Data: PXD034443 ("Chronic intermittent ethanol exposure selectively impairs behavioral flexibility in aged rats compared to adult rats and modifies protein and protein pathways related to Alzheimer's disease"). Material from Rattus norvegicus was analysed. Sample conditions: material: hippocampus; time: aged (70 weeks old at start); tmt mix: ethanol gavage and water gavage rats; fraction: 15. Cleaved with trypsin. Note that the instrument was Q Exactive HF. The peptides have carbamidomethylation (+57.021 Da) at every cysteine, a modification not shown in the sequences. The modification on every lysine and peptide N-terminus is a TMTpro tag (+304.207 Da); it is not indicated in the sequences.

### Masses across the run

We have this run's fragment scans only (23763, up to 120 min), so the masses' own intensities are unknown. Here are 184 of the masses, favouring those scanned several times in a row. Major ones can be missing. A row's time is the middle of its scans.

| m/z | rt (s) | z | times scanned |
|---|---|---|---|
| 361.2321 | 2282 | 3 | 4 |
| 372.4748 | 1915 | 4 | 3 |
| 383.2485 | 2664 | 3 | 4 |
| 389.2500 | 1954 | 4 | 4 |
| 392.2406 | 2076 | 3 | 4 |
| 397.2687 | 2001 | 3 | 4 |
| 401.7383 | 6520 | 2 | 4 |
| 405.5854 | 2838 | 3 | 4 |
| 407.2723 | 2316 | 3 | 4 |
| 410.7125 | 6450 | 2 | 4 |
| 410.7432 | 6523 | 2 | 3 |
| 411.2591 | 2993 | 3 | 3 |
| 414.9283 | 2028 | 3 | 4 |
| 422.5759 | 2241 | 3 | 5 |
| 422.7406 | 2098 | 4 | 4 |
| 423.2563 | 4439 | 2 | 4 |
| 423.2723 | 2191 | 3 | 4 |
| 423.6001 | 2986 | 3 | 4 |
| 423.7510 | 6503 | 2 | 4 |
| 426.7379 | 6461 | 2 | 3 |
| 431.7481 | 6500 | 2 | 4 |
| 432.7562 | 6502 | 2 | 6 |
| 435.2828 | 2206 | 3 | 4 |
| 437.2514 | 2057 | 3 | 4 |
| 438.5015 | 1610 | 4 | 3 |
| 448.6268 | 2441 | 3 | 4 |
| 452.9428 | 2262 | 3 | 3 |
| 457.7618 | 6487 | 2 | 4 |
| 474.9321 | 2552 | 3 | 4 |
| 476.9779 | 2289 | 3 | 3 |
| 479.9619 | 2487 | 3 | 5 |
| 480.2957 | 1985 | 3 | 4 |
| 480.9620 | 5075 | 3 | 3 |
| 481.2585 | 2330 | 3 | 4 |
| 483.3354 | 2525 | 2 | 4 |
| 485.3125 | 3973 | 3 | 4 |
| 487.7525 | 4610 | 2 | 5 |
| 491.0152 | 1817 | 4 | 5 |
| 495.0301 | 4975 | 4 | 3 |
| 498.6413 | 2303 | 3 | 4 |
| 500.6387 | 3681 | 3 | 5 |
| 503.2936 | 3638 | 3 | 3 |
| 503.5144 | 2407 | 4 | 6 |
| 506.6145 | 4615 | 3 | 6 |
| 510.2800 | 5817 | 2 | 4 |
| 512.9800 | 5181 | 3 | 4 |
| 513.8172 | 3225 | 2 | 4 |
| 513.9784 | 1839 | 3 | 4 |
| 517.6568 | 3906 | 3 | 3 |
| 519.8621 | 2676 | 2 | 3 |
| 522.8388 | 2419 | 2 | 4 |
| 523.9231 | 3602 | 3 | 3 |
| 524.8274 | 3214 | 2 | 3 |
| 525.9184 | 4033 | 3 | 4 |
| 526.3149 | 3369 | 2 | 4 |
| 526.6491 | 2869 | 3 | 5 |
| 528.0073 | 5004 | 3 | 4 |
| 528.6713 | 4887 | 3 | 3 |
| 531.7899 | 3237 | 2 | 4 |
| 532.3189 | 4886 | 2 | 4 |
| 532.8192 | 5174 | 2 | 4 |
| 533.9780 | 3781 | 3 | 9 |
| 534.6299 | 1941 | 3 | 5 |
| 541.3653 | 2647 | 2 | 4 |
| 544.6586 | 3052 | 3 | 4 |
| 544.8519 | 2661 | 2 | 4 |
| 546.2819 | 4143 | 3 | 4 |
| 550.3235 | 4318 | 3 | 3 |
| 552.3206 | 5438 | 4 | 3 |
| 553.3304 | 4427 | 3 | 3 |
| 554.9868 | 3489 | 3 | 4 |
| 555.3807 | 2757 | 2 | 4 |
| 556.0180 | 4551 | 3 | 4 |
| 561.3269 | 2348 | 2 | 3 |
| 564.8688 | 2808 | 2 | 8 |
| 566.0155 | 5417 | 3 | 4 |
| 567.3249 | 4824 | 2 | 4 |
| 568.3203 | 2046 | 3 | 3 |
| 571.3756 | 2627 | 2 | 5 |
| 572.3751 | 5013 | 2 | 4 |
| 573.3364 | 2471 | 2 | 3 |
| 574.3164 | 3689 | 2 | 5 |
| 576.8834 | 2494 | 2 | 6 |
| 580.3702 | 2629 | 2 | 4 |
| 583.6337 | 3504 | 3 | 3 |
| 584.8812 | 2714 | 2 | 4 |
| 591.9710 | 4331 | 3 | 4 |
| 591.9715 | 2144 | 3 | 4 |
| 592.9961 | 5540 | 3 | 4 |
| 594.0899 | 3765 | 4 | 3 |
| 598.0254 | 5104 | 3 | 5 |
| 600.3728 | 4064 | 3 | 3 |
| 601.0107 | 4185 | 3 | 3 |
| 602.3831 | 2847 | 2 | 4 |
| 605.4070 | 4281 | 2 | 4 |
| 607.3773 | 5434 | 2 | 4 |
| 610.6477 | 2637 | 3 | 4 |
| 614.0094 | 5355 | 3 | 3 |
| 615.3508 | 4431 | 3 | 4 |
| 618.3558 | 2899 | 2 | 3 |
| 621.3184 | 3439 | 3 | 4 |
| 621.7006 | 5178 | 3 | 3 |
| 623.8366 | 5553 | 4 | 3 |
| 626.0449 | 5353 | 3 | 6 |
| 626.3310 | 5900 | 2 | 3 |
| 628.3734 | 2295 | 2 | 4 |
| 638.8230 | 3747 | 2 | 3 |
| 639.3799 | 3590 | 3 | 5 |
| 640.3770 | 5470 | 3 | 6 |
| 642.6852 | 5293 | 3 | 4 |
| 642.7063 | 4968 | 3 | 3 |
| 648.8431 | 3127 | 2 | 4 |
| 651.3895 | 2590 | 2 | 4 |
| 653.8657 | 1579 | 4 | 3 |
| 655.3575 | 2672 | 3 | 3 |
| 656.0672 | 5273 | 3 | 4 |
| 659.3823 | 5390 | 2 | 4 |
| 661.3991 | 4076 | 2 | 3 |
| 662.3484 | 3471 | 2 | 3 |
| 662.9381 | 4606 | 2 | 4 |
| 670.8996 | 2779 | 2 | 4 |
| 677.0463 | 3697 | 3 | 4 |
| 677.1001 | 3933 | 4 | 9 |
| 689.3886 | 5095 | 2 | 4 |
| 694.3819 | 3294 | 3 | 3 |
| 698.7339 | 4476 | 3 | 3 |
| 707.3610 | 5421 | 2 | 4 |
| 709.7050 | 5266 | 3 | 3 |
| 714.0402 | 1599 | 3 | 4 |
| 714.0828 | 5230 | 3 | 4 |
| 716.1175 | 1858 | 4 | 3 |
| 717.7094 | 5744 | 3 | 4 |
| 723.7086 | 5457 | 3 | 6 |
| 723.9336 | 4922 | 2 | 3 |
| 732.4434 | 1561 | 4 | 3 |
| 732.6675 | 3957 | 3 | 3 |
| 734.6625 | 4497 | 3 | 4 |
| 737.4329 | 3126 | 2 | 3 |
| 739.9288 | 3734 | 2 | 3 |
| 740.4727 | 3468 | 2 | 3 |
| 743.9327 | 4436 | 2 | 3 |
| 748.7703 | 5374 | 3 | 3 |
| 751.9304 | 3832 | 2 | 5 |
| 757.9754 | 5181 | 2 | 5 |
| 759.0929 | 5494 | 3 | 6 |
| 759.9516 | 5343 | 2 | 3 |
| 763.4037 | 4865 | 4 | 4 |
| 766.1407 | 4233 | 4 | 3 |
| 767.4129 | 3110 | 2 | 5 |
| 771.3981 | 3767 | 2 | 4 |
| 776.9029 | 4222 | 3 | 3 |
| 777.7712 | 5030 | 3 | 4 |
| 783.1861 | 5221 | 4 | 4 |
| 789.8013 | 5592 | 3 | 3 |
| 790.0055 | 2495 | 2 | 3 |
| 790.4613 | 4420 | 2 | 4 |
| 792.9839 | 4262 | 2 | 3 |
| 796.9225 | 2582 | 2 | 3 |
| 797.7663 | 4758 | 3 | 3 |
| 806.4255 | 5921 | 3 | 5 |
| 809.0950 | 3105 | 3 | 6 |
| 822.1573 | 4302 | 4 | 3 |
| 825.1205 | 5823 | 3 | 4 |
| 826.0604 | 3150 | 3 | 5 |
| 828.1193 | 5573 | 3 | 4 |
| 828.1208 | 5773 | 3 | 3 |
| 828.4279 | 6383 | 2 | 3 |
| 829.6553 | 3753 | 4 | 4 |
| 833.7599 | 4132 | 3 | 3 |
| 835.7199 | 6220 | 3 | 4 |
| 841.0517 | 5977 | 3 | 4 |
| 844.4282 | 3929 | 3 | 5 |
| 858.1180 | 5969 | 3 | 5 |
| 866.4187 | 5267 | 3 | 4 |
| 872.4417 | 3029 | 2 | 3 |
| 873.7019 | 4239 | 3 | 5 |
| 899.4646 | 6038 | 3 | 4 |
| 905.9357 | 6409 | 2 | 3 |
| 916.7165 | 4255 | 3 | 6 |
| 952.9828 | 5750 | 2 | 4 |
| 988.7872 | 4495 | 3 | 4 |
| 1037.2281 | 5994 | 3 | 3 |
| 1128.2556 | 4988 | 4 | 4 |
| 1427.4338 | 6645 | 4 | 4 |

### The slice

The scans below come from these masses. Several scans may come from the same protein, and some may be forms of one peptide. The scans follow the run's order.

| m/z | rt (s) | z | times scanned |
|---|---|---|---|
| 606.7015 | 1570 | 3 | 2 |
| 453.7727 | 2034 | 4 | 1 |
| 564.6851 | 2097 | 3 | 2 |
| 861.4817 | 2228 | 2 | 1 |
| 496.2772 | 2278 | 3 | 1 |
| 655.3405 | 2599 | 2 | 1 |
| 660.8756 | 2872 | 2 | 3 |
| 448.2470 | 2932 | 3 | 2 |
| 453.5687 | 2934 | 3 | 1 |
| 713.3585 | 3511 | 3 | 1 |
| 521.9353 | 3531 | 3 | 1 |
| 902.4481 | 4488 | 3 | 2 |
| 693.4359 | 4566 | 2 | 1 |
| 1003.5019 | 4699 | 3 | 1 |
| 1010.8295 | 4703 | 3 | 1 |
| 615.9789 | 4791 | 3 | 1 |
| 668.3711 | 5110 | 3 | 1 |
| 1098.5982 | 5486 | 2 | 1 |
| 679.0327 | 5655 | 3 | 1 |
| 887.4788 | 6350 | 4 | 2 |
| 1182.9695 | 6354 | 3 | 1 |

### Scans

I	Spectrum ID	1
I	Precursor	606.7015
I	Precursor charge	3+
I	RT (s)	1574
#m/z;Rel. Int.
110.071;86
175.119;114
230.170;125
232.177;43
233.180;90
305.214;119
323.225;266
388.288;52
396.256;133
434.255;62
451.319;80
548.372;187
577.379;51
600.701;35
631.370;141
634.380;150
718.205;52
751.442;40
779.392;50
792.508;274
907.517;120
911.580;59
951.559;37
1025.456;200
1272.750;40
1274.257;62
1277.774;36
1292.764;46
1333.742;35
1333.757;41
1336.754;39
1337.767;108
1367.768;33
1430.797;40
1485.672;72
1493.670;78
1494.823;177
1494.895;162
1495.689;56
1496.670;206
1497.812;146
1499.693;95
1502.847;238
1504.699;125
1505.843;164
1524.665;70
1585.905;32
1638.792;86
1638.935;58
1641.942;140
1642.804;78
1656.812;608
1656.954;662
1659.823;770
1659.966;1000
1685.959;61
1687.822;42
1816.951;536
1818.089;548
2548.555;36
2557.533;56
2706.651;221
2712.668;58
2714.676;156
Interpreted peaks: 305.214 tag ion, 451.319 y(1)+, 600.701 precursor-H2O+++, 634.380 y(3)-H2O+, 907.517 y(6)+, 911.580 b(3)+, 1367.768 b(8)+, 1818.089 precursor+
Rank 1: KSSPGTSNK
Match probability: 90%
From: Ras GTPase-activating protein 1 (Rasa1, P50904)

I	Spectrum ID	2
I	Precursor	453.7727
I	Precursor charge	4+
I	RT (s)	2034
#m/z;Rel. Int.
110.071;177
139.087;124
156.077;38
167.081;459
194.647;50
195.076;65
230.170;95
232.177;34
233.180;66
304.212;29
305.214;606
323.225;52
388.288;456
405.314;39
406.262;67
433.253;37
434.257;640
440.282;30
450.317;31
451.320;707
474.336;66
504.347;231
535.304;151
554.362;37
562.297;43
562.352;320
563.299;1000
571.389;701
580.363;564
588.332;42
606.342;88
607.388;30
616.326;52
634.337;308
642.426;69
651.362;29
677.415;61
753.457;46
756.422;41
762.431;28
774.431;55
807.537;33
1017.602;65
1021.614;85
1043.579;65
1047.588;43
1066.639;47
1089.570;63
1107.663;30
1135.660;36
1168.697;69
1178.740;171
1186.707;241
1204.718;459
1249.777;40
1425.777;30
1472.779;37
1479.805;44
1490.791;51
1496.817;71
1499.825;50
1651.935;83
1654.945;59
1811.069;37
Interpreted peaks: 139.087 internal-S[Dehydrated]P-CO, 167.081 internal-S[Dehydrated]P, 305.214 tag ion, 406.262 a(1)+, 434.257 b(1)+, 451.320 y(1)+, 504.347 internal-AK, 535.304 a(2)+, 562.352 y(2)-H2O+, 563.299 b(2)+, 580.363 y(2)+, 606.342 a(3)+, 616.326 b(3)-H2O+, 634.337 b(3)+, 677.415 y(3)+, 1066.639 b(4)+, 1107.663 a(5)+, 1135.660 b(5)+, 1178.740 y(5)+, 1249.777 y(6)+
Rank 1: EEAKS[Dehydrated]PEK
Match probability: 90%
From: Neurofilament heavy polypeptide (Nefh, P16884)

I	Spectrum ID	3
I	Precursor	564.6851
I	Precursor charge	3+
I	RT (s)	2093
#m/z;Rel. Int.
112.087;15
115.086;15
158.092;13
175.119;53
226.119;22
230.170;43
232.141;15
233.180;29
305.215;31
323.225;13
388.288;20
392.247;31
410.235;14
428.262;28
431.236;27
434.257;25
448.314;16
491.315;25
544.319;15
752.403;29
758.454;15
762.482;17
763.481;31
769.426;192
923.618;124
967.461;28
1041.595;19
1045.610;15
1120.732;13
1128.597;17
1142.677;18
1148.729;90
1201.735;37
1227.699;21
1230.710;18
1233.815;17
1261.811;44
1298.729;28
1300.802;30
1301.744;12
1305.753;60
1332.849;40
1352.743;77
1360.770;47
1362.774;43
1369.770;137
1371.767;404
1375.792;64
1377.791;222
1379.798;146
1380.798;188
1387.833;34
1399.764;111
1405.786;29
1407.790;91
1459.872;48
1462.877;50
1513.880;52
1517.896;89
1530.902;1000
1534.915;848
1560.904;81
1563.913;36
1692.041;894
Interpreted peaks: 112.087 immonium R-NH3, 158.092 y(1)-NH3+, 175.119 y(1)+, 232.141 y(2)+, 305.215 tag ion, 392.247 b(1)+, 431.236 y(4)+, 491.315 b(2)+, 544.319 y(5)+, 752.403 y(7)-NH3+, 769.426 y(7)+, 923.618 b(3)+, 1120.732 a(5)+, 1148.729 b(5)+, 1201.735 y(8)+, 1233.815 a(6)+, 1261.811 b(6)+, 1300.802 y(9)+, 1332.849 b(7)+, 1692.041 precursor+
Rank 1: SVKPQLAQGR
Match probability: 90%
From: LSM14A mRNA processing body assembly factor (Lsm14a, A0A0G2JUK2)

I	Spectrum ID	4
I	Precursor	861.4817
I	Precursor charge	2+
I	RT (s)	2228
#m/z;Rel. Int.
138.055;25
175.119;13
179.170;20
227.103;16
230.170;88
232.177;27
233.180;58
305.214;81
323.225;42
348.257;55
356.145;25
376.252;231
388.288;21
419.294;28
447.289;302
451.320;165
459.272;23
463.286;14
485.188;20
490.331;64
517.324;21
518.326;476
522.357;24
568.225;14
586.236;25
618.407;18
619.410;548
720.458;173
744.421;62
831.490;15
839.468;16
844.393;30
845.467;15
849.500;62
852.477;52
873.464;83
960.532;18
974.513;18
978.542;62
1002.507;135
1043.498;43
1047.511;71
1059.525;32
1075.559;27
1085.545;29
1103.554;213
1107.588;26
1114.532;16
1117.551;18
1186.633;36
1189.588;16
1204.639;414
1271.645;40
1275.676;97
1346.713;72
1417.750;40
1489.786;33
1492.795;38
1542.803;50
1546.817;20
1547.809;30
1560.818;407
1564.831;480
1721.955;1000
Interpreted peaks: 227.103 internal-PE, 305.214 tag ion, 348.257 a(1)+, 356.145 internal-PEE, 376.252 b(1)+, 419.294 a(2)+, 447.289 b(2)+, 451.320 y(1)+, 485.188 internal-PEEE, 490.331 a(3)+, 518.326 b(3)+, 522.357 y(2)+, 586.236 internal-PEEET, 619.410 y(3)+, 720.458 y(4)+, 744.421 b(5)+, 831.490 y(5)-H2O+, 845.467 a(6)+, 849.500 y(5)+, 852.477 precursor-H2O++, 873.464 b(6)+, 960.532 y(6)-H2O+, 974.513 a(7)+, 978.542 y(6)+, 1002.507 b(7)+, 1075.559 a(8)+, 1085.545 b(8)-H2O+, 1103.554 b(8)+, 1107.588 y(7)+, 1186.633 y(8)-H2O+, 1204.639 y(8)+, 1271.645 b(10)+, 1275.676 y(9)+, 1346.713 y(10)+, 1721.955 precursor+
Rank 1: AAAPEEETPAK
Match probability: 99%
From: Neurofilament heavy polypeptide (Nefh, P16884)

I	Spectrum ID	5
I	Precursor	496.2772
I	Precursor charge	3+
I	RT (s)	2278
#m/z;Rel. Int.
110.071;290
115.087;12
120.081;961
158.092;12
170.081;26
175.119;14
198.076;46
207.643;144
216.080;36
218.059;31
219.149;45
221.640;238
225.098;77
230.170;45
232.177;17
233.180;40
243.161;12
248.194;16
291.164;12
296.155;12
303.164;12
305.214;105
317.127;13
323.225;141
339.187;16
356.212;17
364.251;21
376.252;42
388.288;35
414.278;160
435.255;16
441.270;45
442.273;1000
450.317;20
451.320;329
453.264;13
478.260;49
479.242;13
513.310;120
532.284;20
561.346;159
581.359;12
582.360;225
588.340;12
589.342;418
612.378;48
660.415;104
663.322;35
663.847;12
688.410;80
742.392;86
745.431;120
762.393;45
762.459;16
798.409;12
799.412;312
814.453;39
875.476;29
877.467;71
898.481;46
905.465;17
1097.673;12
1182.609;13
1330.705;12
Interpreted peaks: 110.071 immonium H, 120.081 immonium F, 218.059 internal-GC, 221.640 b(1)++, 305.214 tag ion, 317.127 internal-VGC, 414.278 a(1)+, 442.273 b(1)+, 451.320 y(1)+, 561.346 a(2)+, 582.360 y(2)+, 589.342 b(2)+, 660.415 a(3)+, 688.410 b(3)+, 742.392 y(3)+, 745.431 b(4)+, 799.412 y(4)+, 877.467 a(5)+, 898.481 y(5)+, 905.465 b(5)+
Rank 1: HFVGCMK
Match probability: 99%
From: Cadherin EGF LAG seven-pass G-type receptor 2 (Celsr2, A6HV01)

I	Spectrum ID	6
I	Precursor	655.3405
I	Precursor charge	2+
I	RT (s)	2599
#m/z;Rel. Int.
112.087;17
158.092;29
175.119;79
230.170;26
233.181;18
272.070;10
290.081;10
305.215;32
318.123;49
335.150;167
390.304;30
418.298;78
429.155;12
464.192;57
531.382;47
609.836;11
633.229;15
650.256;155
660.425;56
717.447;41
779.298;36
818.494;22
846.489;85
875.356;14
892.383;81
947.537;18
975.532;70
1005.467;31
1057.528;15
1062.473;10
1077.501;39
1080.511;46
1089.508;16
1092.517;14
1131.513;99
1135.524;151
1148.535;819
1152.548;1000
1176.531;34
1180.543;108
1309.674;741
Interpreted peaks: 112.087 immonium R-NH3, 158.092 y(1)-NH3+, 175.119 y(1)+, 305.215 tag ion, 318.123 y(2)-NH3+, 335.150 y(2)+, 390.304 a(1)+, 418.298 b(1)+, 464.192 y(3)+, 531.382 b(2)+, 633.229 y(5)-NH3+, 650.256 y(5)+, 660.425 b(3)+, 717.447 b(4)+, 779.298 y(6)+, 818.494 a(5)+, 846.489 b(5)+, 875.356 y(7)-NH3+, 892.383 y(7)+, 947.537 a(6)+, 975.532 b(6)+, 1309.674 precursor+
Rank 1: LLEGEECR
Match probability: 99%
From: Neurofilament heavy polypeptide (Nefh, P16884) (or a close relative)

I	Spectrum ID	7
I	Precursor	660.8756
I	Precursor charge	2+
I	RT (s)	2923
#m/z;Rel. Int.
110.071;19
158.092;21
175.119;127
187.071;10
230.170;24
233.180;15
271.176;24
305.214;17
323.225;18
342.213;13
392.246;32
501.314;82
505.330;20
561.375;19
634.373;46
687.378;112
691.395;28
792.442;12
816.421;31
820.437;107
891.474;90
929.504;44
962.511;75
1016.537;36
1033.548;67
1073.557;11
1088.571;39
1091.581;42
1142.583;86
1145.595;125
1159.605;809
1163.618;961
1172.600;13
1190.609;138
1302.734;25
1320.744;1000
Interpreted peaks: 158.092 y(1)-NH3+, 175.119 y(1)+, 271.176 y(2)-NH3+, 305.214 tag ion, 342.213 y(3)-NH3+, 392.246 b(1)+, 501.314 y(5)+, 505.330 b(2)+, 634.373 b(3)+, 687.378 y(7)+, 691.395 b(4)+, 792.442 a(5)+, 816.421 y(8)+, 820.437 b(5)+, 891.474 b(6)+, 929.504 y(9)+, 962.511 b(7)+, 1033.548 b(8)+, 1320.744 precursor+
Rank 1: SLEGEAAALR
Match probability: 99%
From: a variant or close relative of Neurofilament heavy polypeptide (Nefh, P16884)

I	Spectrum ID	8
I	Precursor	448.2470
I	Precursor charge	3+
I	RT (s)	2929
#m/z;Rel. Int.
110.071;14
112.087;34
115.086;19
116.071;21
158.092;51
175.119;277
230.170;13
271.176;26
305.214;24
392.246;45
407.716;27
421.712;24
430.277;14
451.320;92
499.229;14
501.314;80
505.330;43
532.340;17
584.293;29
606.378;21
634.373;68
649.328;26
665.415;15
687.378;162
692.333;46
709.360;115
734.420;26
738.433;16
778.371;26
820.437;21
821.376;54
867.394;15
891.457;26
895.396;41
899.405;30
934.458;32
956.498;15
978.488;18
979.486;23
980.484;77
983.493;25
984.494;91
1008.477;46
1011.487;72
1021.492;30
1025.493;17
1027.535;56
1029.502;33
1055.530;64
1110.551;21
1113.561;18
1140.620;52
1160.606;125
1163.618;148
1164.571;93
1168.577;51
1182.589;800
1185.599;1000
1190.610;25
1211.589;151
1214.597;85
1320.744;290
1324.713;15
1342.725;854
Against scan 7, the neutral mass is about 21.98 Da heavier. Shared peaks include scan 7's b(1)+, b(2)+, b(3)+, y(1)+ and y(5)+. Moved by the same mass: that scan's b(7)+ to 984.494, b(8)+ to 1055.530, y(7)+ to 709.360.
Interpreted peaks: 112.087 immonium R-NH3, 158.092 y(1)-NH3+, 175.119 y(1)+, 271.176 y(2)-NH3+, 305.214 tag ion, 392.246 b(1)+, 430.277 y(4)+, 501.314 y(5)+, 505.330 b(2)+, 606.378 a(3)+, 634.373 b(3)+, 692.333 y(7)-NH3+, 709.360 y(7)+, 821.376 y(8)-NH3+, 934.458 y(9)-NH3+, 956.498 a(7)+, 984.494 b(7)+, 1027.535 a(8)+, 1055.530 b(8)+, 1342.725 precursor+
Rank 1: SLEGEAAALR with a sodium ion in place of a proton (+21.982 Da); the site is not settled
Match probability: 90%
From: a variant or close relative of Neurofilament heavy polypeptide (Nefh, P16884)

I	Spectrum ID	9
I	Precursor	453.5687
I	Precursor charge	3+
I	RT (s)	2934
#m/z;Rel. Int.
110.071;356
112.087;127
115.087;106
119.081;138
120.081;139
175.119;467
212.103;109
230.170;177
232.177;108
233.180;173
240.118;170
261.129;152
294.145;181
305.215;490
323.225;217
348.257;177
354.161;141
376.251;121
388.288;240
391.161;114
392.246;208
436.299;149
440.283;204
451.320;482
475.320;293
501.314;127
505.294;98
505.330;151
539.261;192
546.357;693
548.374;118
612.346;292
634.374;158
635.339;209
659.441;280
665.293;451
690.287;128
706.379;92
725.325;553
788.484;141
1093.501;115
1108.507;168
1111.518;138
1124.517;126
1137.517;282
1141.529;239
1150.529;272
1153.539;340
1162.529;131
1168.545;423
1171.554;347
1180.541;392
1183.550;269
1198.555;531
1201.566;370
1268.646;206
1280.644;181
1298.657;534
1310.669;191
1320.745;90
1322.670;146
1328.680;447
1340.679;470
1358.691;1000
Interpreted peaks: 112.087 immonium R-NH3, 175.119 y(1)+, 305.215 tag ion, 354.161 y(7)-H2O++, 392.246 b(1)+, 501.314 y(5)+, 505.330 b(2)+, 634.374 b(3)+, 725.325 y(7)+, 1358.691 precursor+
Rank 1: SLEGEAAALR plus a calcium ion in place of two protons (+37.947 Da), site not determined
Match probability: 40%
From: a variant or close relative of Neurofilament heavy polypeptide (Nefh, P16884), if the peptide is right

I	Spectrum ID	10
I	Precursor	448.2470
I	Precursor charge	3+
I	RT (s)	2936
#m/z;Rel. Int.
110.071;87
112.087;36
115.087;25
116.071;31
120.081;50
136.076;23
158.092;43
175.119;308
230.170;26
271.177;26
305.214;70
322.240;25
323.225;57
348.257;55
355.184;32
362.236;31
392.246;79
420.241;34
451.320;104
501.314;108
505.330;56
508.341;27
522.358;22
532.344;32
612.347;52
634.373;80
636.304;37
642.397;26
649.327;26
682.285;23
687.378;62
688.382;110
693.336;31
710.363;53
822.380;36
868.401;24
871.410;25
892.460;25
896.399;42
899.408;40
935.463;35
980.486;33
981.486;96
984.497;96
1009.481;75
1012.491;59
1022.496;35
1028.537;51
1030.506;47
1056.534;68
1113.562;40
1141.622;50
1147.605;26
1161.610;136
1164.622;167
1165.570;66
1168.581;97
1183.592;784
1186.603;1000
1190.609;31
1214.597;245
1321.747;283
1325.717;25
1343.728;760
Interpreted peaks: 112.087 immonium R-NH3, 158.092 y(1)-NH3+, 175.119 y(1)+, 271.177 y(2)-NH3+, 305.214 tag ion, 355.184 y(7)++, 392.246 b(1)+, 501.314 y(5)+, 505.330 b(2)+, 634.373 b(3)+, 984.497 b(7)+
Rank 1: SLEGEAAALR, carrying a sodium ion in place of a proton (+21.982 Da) at an undetermined site
Match probability: 40%
From: a variant or close relative of Neurofilament heavy polypeptide (Nefh, P16884), if the peptide is right

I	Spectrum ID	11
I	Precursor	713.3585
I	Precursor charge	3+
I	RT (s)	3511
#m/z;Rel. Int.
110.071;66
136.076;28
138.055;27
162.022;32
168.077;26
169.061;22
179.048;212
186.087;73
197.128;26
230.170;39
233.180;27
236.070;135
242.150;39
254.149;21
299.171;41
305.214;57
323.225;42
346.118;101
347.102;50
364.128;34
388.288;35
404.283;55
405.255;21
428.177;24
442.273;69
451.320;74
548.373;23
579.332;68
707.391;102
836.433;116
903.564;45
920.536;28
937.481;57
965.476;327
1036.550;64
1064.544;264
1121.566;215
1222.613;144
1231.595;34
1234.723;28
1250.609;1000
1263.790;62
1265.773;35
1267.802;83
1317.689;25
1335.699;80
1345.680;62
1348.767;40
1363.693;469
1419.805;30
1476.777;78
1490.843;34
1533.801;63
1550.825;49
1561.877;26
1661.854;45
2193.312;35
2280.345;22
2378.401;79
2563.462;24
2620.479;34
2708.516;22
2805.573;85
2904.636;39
Interpreted peaks: 110.071 immonium H, 179.048 y(1)+, 186.087 internal-GQ, 236.070 y(2)+, 242.150 internal-QI, 299.171 internal-LGQ, 305.214 tag ion, 346.118 y(3)-H2O+, 347.102 y(3)-NH3+, 364.128 y(3)+, 442.273 b(1)+, 579.332 b(2)+, 707.391 b(3)+, 836.433 b(4)+, 937.481 a(5)+, 965.476 b(5)+, 1036.550 a(6)+, 1064.544 b(6)+, 1121.566 b(7)+, 1222.613 a(8)+, 1250.609 b(8)+, 1335.699 a(9)+, 1345.680 b(9)-H2O+, 1363.693 b(9)+, 1476.777 b(10)+, 1533.801 b(11)+, 1661.854 b(12)+
Rank 1: HHQEEVGELLGQIQGC
Match probability: 99%
From: Neurofilament heavy polypeptide (Nefh, P16884)

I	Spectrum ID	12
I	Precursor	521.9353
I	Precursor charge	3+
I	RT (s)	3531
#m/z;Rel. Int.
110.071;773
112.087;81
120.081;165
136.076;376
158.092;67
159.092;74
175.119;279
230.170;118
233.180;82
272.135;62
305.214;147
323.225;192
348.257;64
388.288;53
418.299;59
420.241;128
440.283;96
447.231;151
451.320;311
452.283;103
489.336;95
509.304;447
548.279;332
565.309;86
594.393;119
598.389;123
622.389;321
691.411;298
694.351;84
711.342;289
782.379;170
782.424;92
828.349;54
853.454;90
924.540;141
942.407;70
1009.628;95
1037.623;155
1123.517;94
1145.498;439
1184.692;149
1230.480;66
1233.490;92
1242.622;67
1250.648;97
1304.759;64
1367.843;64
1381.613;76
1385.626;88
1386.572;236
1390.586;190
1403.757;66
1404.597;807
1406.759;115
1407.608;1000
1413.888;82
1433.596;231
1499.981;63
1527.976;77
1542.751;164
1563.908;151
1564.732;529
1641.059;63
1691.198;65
Interpreted peaks: 112.087 immonium R-NH3, 120.081 immonium F, 136.076 immonium Y, 158.092 y(1)-NH3+, 175.119 y(1)+, 305.214 tag ion, 447.231 y(4)+, 452.283 b(1)+, 509.304 b(2)+, 548.279 y(5)+, 594.393 a(3)+, 622.389 b(3)+, 711.342 y(6)+, 782.379 y(7)+, 782.424 b(4)+, 853.454 b(5)+, 942.407 y(8)+
Rank 1: FGLCAYTSQGR
Match probability: 99%
From: Valine--tRNA ligase (Vars1, Q04462)

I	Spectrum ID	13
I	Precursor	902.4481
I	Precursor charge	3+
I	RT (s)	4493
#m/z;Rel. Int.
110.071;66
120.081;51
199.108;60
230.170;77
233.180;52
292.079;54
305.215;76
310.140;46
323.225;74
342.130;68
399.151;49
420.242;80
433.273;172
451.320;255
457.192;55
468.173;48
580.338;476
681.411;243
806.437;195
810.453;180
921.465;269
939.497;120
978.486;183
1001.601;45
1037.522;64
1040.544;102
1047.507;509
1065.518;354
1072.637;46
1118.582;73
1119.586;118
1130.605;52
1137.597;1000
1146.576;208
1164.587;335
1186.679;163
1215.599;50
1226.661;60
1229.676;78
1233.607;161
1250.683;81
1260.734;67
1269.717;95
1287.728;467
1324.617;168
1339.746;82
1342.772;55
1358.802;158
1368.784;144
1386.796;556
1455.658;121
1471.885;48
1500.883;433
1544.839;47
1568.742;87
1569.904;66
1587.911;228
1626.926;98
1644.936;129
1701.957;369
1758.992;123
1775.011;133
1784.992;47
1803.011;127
Interpreted peaks: 120.081 immonium F, 199.108 internal-PT, 292.079 internal-CM, 305.215 tag ion, 342.130 internal-PED, 399.151 internal-PEDG, 433.273 b(1)+, 451.320 y(1)+, 457.192 internal-PTEE, 580.338 b(2)+, 681.411 y(3)+, 806.437 b(4)+, 810.453 y(4)+, 921.465 b(5)+, 939.497 y(5)+, 978.486 b(6)+, 1037.522 a(7)+, 1040.544 y(6)+, 1047.507 b(7)-H2O+, 1065.518 b(7)+, 1119.586 y(7)-H2O+, 1137.597 y(7)+, 1146.576 b(8)-H2O+, 1164.587 b(8)+, 1250.683 y(8)+, 1324.617 b(9)+, 1455.658 b(10)+, 1568.742 b(11)+
Rank 1: QFPEDGSVCMLPTEETEK
Match probability: 99%
From: Spondin-1 (rCG_39552, A6I893)

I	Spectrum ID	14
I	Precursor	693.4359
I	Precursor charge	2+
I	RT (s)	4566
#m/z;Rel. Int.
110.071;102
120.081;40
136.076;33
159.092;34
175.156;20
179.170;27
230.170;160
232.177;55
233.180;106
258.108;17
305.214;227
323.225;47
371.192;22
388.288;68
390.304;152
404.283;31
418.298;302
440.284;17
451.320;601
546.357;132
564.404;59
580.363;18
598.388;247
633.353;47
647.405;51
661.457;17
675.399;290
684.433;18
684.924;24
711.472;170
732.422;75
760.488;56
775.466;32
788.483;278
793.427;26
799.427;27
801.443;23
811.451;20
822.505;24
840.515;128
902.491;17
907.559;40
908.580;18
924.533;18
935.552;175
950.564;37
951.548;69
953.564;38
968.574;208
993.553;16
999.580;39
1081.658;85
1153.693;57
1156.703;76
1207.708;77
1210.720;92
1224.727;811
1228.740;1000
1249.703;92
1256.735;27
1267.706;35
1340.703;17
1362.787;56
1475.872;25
Interpreted peaks: 120.081 immonium F, 258.108 internal-AGE, 305.214 tag ion, 390.304 a(1)+, 418.298 b(1)+, 451.320 y(1)+, 546.357 b(3)+, 564.404 y(2)+, 647.405 a(4)+, 675.399 b(4)+, 684.433 precursor-H2O++, 684.924 precursor-NH3++, 711.472 y(3)+, 822.505 y(4)-H2O+, 840.515 y(4)+, 907.559 a(6)+, 935.552 b(6)+, 950.564 y(6)-H2O+, 951.548 y(6)-NH3+, 968.574 y(6)+
Rank 1: LAGEFLK
Match probability: 95%
From: Probable ATP-dependent RNA helicase DDX4 (Ddx4, Q64060)

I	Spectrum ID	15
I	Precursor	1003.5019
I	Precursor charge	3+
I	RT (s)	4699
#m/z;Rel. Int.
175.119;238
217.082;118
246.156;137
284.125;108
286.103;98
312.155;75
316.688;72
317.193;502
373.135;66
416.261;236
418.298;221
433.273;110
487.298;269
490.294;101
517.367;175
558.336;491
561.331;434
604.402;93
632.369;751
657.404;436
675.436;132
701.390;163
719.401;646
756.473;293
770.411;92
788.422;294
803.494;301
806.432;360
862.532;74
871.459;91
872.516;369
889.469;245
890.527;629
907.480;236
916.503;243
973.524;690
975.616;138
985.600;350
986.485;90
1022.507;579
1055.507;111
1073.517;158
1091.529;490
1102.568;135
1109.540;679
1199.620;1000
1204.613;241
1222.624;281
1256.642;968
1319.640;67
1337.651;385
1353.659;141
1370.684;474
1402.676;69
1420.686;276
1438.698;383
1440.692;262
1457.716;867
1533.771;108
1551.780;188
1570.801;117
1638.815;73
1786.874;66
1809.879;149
Interpreted peaks: 175.119 y(1)+, 217.082 internal-TD, 246.156 y(2)+, 284.125 internal-GPE, 317.193 y(3)+, 416.261 y(4)+, 433.273 b(2)+, 487.298 y(5)+, 490.294 b(3)+, 558.336 y(6)+, 561.331 b(4)+, 632.369 b(5)+, 657.404 y(7)+, 701.390 b(6)-H2O+, 719.401 b(6)+, 756.473 y(8)+, 788.422 b(7)-H2O+, 806.432 b(7)+, 889.469 b(8)-H2O+, 907.480 b(8)+, 916.503 y(9)+, 973.524 y(10)+, 1022.507 b(9)+, 1091.529 b(10)-H2O+, 1102.568 y(11)+, 1109.540 b(10)+, 1199.620 y(12)+, 1204.613 b(11)-H2O+, 1222.624 b(11)+, 1256.642 y(13)+, 1319.640 b(12)-H2O+, 1337.651 b(12)+, 1353.659 y(14)-NH3+, 1370.684 y(14)+, 1420.686 b(13)-H2O+, 1438.698 b(13)+, 1440.692 y(15)-NH3+, 1457.716 y(15)+, 1533.771 b(14)-H2O+, 1551.780 b(14)+, 1570.801 y(16)+, 1638.815 b(15)+, 1786.874 y(18)+, 1809.879 b(17)+
Rank 1: GAGAASSTDSLDTLSNGPEGCVVAAVAAR
Match probability: 99%
From: a variant or close relative of Neurofilament heavy polypeptide (Nefh, P16884)

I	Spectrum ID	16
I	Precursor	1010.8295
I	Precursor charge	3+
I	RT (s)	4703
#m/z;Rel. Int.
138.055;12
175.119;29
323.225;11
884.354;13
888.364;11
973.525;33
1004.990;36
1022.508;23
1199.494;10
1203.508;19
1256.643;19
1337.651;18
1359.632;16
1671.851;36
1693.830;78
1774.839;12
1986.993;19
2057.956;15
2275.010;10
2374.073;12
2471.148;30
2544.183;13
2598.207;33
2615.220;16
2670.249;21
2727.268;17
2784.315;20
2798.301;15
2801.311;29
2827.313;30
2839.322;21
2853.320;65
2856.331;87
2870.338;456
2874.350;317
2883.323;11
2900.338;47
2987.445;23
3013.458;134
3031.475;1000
Interpreted peaks: 175.119 y(1)+, 973.525 y(10)+, 1004.990 y(20)++, 1022.508 b(9)+, 1256.643 y(13)+, 1359.632 b(12)+, 1671.851 y(17)+, 1774.839 b(16)+, 2057.956 b(19)+, 2275.010 b(21)+, 2374.073 b(22)+, 2544.183 b(24)+, 2598.207 y(27)+, 2615.220 b(25)+, 2839.322 b(28)-NH3+
Rank 1: GAGAASSTDSLDTLSNGPEGCVVAAVAAR, carrying a sodium ion in place of a proton (+21.982 Da) at an undetermined site
Match probability: 40%
From: a variant or close relative of Neurofilament heavy polypeptide (Nefh, P16884), if the peptide is right

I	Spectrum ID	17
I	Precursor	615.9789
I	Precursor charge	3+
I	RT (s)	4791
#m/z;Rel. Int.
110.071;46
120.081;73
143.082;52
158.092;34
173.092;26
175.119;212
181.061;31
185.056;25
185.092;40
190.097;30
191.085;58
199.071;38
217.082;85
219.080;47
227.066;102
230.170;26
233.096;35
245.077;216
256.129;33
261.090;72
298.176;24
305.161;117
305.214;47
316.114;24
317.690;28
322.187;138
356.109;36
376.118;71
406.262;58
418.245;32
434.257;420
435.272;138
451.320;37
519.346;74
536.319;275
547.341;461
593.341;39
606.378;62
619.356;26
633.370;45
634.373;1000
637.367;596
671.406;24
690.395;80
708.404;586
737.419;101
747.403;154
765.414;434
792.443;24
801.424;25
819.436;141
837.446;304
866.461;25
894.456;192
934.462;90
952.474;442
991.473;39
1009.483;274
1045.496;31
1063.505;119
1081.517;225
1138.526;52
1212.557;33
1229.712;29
Interpreted peaks: 120.081 immonium F, 158.092 y(1)-NH3+, 173.092 internal-AT, 175.119 y(1)+, 191.085 internal-SM-CO, 217.082 internal-ED-CO, 219.080 internal-SM, 227.066 internal-ED-H2O, 233.096 internal-ME-CO, 245.077 internal-ED, 261.090 internal-ME, 305.161 y(2)-NH3+, 305.214 tag ion, 316.114 internal-DEA, 322.187 y(2)+, 376.118 internal-MED, 406.262 a(1)+, 418.245 y(3)-NH3+, 434.257 b(1)+, 435.272 y(3)+, 519.346 a(2)+, 536.319 y(4)+, 547.341 b(2)+, 606.378 a(3)+, 619.356 y(5)-H2O+, 634.373 b(3)+, 637.367 y(5)+, 690.395 y(6)-H2O+, 708.404 y(6)+, 737.419 a(4)+, 747.403 b(4)-H2O+, 765.414 b(4)+, 819.436 y(7)-H2O+, 837.446 y(7)+, 866.461 a(5)+, 894.456 b(5)+, 934.462 y(8)-H2O+, 952.474 y(8)+, 991.473 b(6)-H2O+, 1009.483 b(6)+, 1063.505 y(9)-H2O+, 1081.517 y(9)+, 1138.526 b(7)+, 1212.557 y(10)+
Rank 1: EISMEDEATTLFR
Match probability: 99%
From: Ras GTPase-activating protein 1 (Rasa1, P50904)

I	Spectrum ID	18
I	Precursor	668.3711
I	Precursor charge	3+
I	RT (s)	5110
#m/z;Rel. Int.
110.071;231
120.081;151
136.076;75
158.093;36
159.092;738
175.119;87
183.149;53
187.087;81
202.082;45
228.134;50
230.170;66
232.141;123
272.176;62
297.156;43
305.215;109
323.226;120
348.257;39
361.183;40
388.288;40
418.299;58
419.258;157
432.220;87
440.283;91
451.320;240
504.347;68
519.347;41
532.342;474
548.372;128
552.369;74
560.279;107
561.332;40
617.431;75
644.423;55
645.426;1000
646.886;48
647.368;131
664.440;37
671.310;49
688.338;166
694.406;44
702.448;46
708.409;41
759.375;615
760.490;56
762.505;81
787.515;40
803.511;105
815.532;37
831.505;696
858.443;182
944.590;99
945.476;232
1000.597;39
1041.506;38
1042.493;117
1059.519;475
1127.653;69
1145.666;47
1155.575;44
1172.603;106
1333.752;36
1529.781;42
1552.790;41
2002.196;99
Interpreted peaks: 158.093 y(1)-NH3+, 159.092 immonium W, 175.119 y(1)+, 202.082 internal-NS, 228.134 internal-IN, 232.141 y(2)+, 305.215 tag ion, 361.183 y(3)+, 419.258 b(1)+, 432.220 y(4)+, 504.347 a(2)+, 532.342 b(2)+, 560.279 y(5)+, 617.431 a(3)+, 645.426 b(3)+, 671.310 y(6)-NH3+, 688.338 y(6)+, 759.375 y(7)+, 803.511 a(4)+, 831.505 b(4)+, 858.443 y(8)+, 944.590 b(5)+, 945.476 y(9)+, 1041.506 y(10)-H2O+, 1042.493 y(10)-NH3+, 1059.519 y(10)+, 1127.653 b(7)-H2O+, 1145.666 b(7)+, 1155.575 y(11)-NH3+, 1172.603 y(11)+
Rank 1: NLLWINSVAQQAEGR
Match probability: 99%
From: Serine/threonine-protein kinase SMG1 (Smg1, A0A8I6GK52)

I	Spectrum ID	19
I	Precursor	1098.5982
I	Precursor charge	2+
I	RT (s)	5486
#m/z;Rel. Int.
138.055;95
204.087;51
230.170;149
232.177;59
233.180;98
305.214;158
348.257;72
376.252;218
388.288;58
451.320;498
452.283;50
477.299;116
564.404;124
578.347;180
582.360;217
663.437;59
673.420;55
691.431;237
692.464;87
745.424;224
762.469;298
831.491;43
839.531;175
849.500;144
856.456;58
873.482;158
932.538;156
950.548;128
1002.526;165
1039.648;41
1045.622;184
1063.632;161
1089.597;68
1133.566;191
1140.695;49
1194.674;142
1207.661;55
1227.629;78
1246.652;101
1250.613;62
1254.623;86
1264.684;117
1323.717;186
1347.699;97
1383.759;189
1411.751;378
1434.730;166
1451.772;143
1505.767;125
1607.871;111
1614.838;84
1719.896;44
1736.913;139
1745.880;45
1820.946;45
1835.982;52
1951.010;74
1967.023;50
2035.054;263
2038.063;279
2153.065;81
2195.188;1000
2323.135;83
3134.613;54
Interpreted peaks: 305.214 tag ion, 348.257 a(1)+, 376.252 b(1)+, 451.320 y(1)+, 477.299 b(2)+, 578.347 b(3)+, 582.360 y(2)+, 663.437 a(4)+, 673.420 b(4)-H2O+, 691.431 b(4)+, 745.424 y(3)+, 762.469 b(5)+, 831.491 b(6)-H2O+, 849.500 b(6)+, 856.456 y(4)-NH3+, 873.482 y(4)+, 932.538 b(7)-H2O+, 950.548 b(7)+, 1002.526 y(5)+, 1045.622 b(8)-H2O+, 1063.632 b(8)+, 1089.597 precursor-H2O++, 1133.566 y(6)+, 1194.674 b(9)+, 1246.652 y(7)+, 1323.717 b(10)+, 1347.699 y(8)+, 1434.730 y(9)+, 1451.772 b(11)+, 1505.767 y(10)+, 1614.838 b(12)+, 1719.896 y(12)+, 1745.880 b(13)+, 1820.946 y(13)+
Rank 1: ATTLASTLMEQYMK
Match probability: 99%
From: Ras GTPase-activating protein 1 (Rasa1, P50904)

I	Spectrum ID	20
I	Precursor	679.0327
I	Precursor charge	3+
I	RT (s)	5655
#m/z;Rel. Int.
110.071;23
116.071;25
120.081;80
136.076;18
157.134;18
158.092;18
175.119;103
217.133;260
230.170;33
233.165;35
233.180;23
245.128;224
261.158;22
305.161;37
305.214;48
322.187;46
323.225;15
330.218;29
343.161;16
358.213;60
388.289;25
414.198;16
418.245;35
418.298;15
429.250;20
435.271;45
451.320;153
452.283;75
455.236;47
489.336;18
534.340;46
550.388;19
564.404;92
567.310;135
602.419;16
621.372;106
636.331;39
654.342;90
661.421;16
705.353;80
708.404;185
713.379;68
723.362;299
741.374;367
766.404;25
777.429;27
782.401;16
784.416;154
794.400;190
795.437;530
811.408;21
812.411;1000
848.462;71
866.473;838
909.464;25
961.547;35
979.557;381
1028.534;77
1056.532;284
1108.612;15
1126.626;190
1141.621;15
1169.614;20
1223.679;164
Interpreted peaks: 120.081 immonium F, 158.092 y(1)-NH3+, 175.119 y(1)+, 217.133 internal-PF-CO, 233.165 internal-FI-CO, 245.128 internal-PF, 261.158 internal-FI, 305.161 y(2)-NH3+, 305.214 tag ion, 322.187 y(2)+, 343.161 internal-SSAP, 358.213 internal-PFI, 418.245 y(3)-NH3+, 429.250 internal-APFI, 435.271 y(3)+, 452.283 b(1)+, 534.340 y(4)+, 567.310 b(2)+, 621.372 y(5)+, 636.331 b(3)-H2O+, 654.342 b(3)+, 708.404 y(6)+, 713.379 a(4)+, 723.362 b(4)-H2O+, 741.374 b(4)+, 777.429 y(7)-H2O+, 784.416 a(5)+, 794.400 b(5)-H2O+, 795.437 y(7)+, 812.411 b(5)+, 848.462 y(8)-H2O+, 866.473 y(8)+, 909.464 b(6)+, 961.547 y(9)-H2O+, 979.557 y(9)+, 1028.534 a(7)+, 1056.532 b(7)+, 1108.612 y(10)-H2O+, 1126.626 y(10)+, 1141.621 a(8)+, 1169.614 b(8)+, 1223.679 y(11)+
Rank 1: FDSSAPFIASSSVLFR
Match probability: 99%
From: Cadherin EGF LAG seven-pass G-type receptor 2 (Celsr2, A6HV01)

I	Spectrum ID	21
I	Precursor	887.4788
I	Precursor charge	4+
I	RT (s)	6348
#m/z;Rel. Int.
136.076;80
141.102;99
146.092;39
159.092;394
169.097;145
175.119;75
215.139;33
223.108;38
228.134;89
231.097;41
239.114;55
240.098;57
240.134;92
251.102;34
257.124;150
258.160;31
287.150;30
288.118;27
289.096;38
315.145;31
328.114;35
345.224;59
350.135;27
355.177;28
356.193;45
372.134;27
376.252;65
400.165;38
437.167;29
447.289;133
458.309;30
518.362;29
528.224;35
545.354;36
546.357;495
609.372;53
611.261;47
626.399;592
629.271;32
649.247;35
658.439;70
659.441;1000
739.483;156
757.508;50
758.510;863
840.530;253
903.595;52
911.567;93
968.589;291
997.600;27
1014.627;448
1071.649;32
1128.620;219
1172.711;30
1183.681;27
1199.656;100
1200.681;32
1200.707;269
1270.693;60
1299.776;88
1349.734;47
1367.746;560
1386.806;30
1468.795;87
Interpreted peaks: 136.076 immonium Y, 141.102 internal-PA-CO, 159.092 immonium W, 169.097 internal-PA, 175.119 y(1)+, 215.139 internal-LT, 223.108 internal-SY-CO, 228.134 internal-VQ, 231.097 internal-TE, 240.134 internal-PAA, 251.102 internal-SY, 257.124 internal-QQ, 287.150 internal-QW-CO, 288.118 internal-ADT, 289.096 internal-ACG, 315.145 internal-QW, 345.224 y(3)+, 350.135 internal-YAD, 356.193 internal-VQQ, 376.252 b(1)+, 400.165 internal-PAAC, 437.167 internal-SYAD, 447.289 b(2)+, 458.309 y(4)+, 518.362 a(3)+, 528.224 internal-PAACGA, 546.357 b(3)+, 609.372 y(6)-NH3+, 626.399 y(6)+, 659.441 b(4)+, 739.483 y(7)+, 758.510 b(5)+, 840.530 y(8)+, 911.567 y(9)+, 968.589 y(10)+, 997.600 b(7)-NH3+, 1014.627 b(7)+, 1128.620 y(11)+, 1172.711 a(8)+, 1183.681 b(8)-NH3+, 1199.656 y(12)+, 1200.707 b(8)+, 1270.693 y(13)+, 1299.776 b(9)+, 1349.734 y(14)-H2O+, 1367.746 y(14)+, 1386.806 b(10)+, 1468.795 y(15)+
Rank 1: AAVLVQQWVSYADTELTPAACGATLPALGLR
Match probability: 99%
From: Valine--tRNA ligase (Vars1, Q04462)

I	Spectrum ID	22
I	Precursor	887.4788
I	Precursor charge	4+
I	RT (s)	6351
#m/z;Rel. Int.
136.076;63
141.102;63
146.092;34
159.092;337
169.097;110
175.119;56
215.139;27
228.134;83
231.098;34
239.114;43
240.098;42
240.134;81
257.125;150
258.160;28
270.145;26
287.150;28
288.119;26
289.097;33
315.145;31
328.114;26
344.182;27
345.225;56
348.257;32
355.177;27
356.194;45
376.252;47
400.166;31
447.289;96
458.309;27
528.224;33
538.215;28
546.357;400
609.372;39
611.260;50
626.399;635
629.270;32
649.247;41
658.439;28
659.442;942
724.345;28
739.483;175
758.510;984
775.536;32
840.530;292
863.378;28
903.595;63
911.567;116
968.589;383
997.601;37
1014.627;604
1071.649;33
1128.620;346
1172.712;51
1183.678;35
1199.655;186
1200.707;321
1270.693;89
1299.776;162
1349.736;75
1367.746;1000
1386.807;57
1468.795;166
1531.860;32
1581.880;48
Same precursor as scan 21 and at about the same time. The peaks in common include that scan's y(8)+, y(9)+, y(10)+, y(11)+, y(12)+, y(13)+, y(14)+ and y(15)+.
Interpreted peaks: 136.076 immonium Y, 141.102 internal-PA-CO, 159.092 immonium W, 169.097 internal-PA, 175.119 y(1)+, 215.139 internal-LT, 228.134 internal-VQ, 231.098 internal-TE, 240.134 internal-PAA, 257.125 internal-QQ, 270.145 internal-TPA, 287.150 internal-QW-CO, 288.119 internal-ADT, 289.097 internal-ACG, 315.145 internal-QW, 344.182 internal-TEL, 345.225 y(3)+, 348.257 a(1)+, 356.194 internal-VQQ, 376.252 b(1)+, 400.166 internal-PAAC, 447.289 b(2)+, 458.309 y(4)+, 528.224 internal-PAACGA, 546.357 b(3)+, 609.372 y(6)-NH3+, 626.399 y(6)+, 659.442 b(4)+, 739.483 y(7)+, 758.510 b(5)+, 840.530 y(8)+, 911.567 y(9)+, 968.589 y(10)+, 997.601 b(7)-NH3+, 1014.627 b(7)+, 1128.620 y(11)+, 1172.712 a(8)+, 1183.678 b(8)-NH3+, 1199.655 y(12)+, 1200.707 b(8)+, 1270.693 y(13)+, 1299.776 b(9)+, 1349.736 y(14)-H2O+, 1367.746 y(14)+, 1386.807 b(10)+, 1468.795 y(15)+, 1531.860 b(11)-H2O+, 1581.880 y(16)+
Rank 1: AAVLVQQWVSYADTELTPAACGATLPALGLR
Match probability: 99%
From: Valine--tRNA ligase (Vars1, Q04462)

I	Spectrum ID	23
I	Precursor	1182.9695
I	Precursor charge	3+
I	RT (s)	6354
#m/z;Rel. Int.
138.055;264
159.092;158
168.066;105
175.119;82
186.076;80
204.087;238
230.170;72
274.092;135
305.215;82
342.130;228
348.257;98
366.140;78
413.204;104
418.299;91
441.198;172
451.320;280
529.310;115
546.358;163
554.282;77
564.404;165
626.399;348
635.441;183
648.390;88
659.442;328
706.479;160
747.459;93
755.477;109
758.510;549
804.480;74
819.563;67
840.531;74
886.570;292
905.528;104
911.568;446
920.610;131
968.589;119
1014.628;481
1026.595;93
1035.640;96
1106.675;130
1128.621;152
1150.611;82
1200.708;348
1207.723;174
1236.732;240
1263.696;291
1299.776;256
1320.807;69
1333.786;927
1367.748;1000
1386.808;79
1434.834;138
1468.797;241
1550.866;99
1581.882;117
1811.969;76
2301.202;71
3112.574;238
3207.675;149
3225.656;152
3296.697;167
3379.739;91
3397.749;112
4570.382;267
Same neutral mass as scan 21, at another charge and at about the same time. The peaks in common include scan 21's y(1)+, y(6)+, y(8)+, y(9)+, y(10)+, y(11)+, y(14)+ and y(15)+.
Interpreted peaks: 159.092 immonium W, 175.119 y(1)+, 305.215 tag ion, 348.257 a(1)+, 546.358 b(3)+, 626.399 y(6)+, 659.442 b(4)+, 758.510 b(5)+, 840.531 y(8)+, 886.570 b(6)+, 911.568 y(9)+, 968.589 y(10)+, 1014.628 b(7)+, 1128.621 y(11)+, 1200.708 b(8)+, 1299.776 b(9)+, 1367.748 y(14)+, 1386.808 b(10)+, 1468.797 y(15)+, 1581.882 y(16)+, 1811.969 y(18)+
Rank 1: AAVLVQQWVSYADTELTPAACGATLPALGLR
Match probability: 99%
From: Valine--tRNA ligase (Vars1, Q04462)

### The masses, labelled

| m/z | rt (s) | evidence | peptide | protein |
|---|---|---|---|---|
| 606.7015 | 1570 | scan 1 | KSSPGTSNK | Rasa1 |
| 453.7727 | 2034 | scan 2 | EEAKS[Dehydrated]PEK | Nefh |
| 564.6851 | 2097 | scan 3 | SVKPQLAQGR | Lsm14a |
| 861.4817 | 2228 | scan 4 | AAAPEEETPAK | Nefh |
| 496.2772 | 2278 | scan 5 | HFVGCMK | Celsr2 |
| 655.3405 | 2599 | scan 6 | LLEGEECR | Nefh (or a close relative) |
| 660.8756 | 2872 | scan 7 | SLEGEAAALR | a variant or close relative of Nefh |
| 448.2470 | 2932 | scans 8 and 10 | SLEGEAAALR + a sodium ion in place of a proton (+21.982 Da) (site open) | a variant or close relative of Nefh |
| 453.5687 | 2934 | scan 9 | SLEGEAAALR + a calcium ion in place of two protons (+37.947 Da) (site open) (only a guess) | a variant or close relative of Nefh, if the peptide is right |
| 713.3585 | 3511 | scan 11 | HHQEEVGELLGQIQGC | Nefh |
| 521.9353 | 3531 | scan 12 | FGLCAYTSQGR | Vars1 |
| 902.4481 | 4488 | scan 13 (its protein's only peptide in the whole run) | QFPEDGSVCMLPTEETEK | Spondin-1 (A6I893) (rests on one peptide) |
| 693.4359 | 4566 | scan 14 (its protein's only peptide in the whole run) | LAGEFLK | Ddx4 (rests on one peptide) |
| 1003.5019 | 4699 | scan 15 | GAGAASSTDSLDTLSNGPEGCVVAAVAAR | a variant or close relative of Nefh |
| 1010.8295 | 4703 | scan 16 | GAGAASSTDSLDTLSNGPEGCVVAAVAAR with a sodium ion in place of a proton (+21.982 Da) (unlocalised) (only a guess) | a variant or close relative of Nefh, if the peptide is right |
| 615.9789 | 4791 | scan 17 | EISMEDEATTLFR | Rasa1 |
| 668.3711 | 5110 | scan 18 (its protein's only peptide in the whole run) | NLLWINSVAQQAEGR | Smg1 (rests on one peptide) |
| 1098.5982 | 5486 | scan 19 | ATTLASTLMEQYMK | Rasa1 |
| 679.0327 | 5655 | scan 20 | FDSSAPFIASSSVLFR | Celsr2 |
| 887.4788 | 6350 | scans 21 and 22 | AAVLVQQWVSYADTELTPAACGATLPALGLR | Vars1 |
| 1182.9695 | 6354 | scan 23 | AAVLVQQWVSYADTELTPAACGATLPALGLR | Vars1 |

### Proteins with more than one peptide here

- Scans 1, 17 and 19: 3 peptides of Ras GTPase-activating protein 1 (Rasa1, P50904). These scans cover residues 571-579 and 768-794 of its 1038 residues.
- Scans 2, 4, 6, 7, 8, 11 and 15: 6 peptides of Neurofilament heavy polypeptide (Nefh, P16884) or of its close relatives. Scans 9, 10 and 16 may belong here too.
- Scans 5 and 20: 2 peptides of Cadherin EGF LAG seven-pass G-type receptor 2 (Celsr2, A6HV01). These scans cover residues 1249-1264 and 1541-1547 of its 2919 residues.
- Scans 12, 21, 22 and 23: 2 peptides of Valine--tRNA ligase (Vars1, Q04462). These scans cover residues 92-122 and 924-934 of its 1264 residues.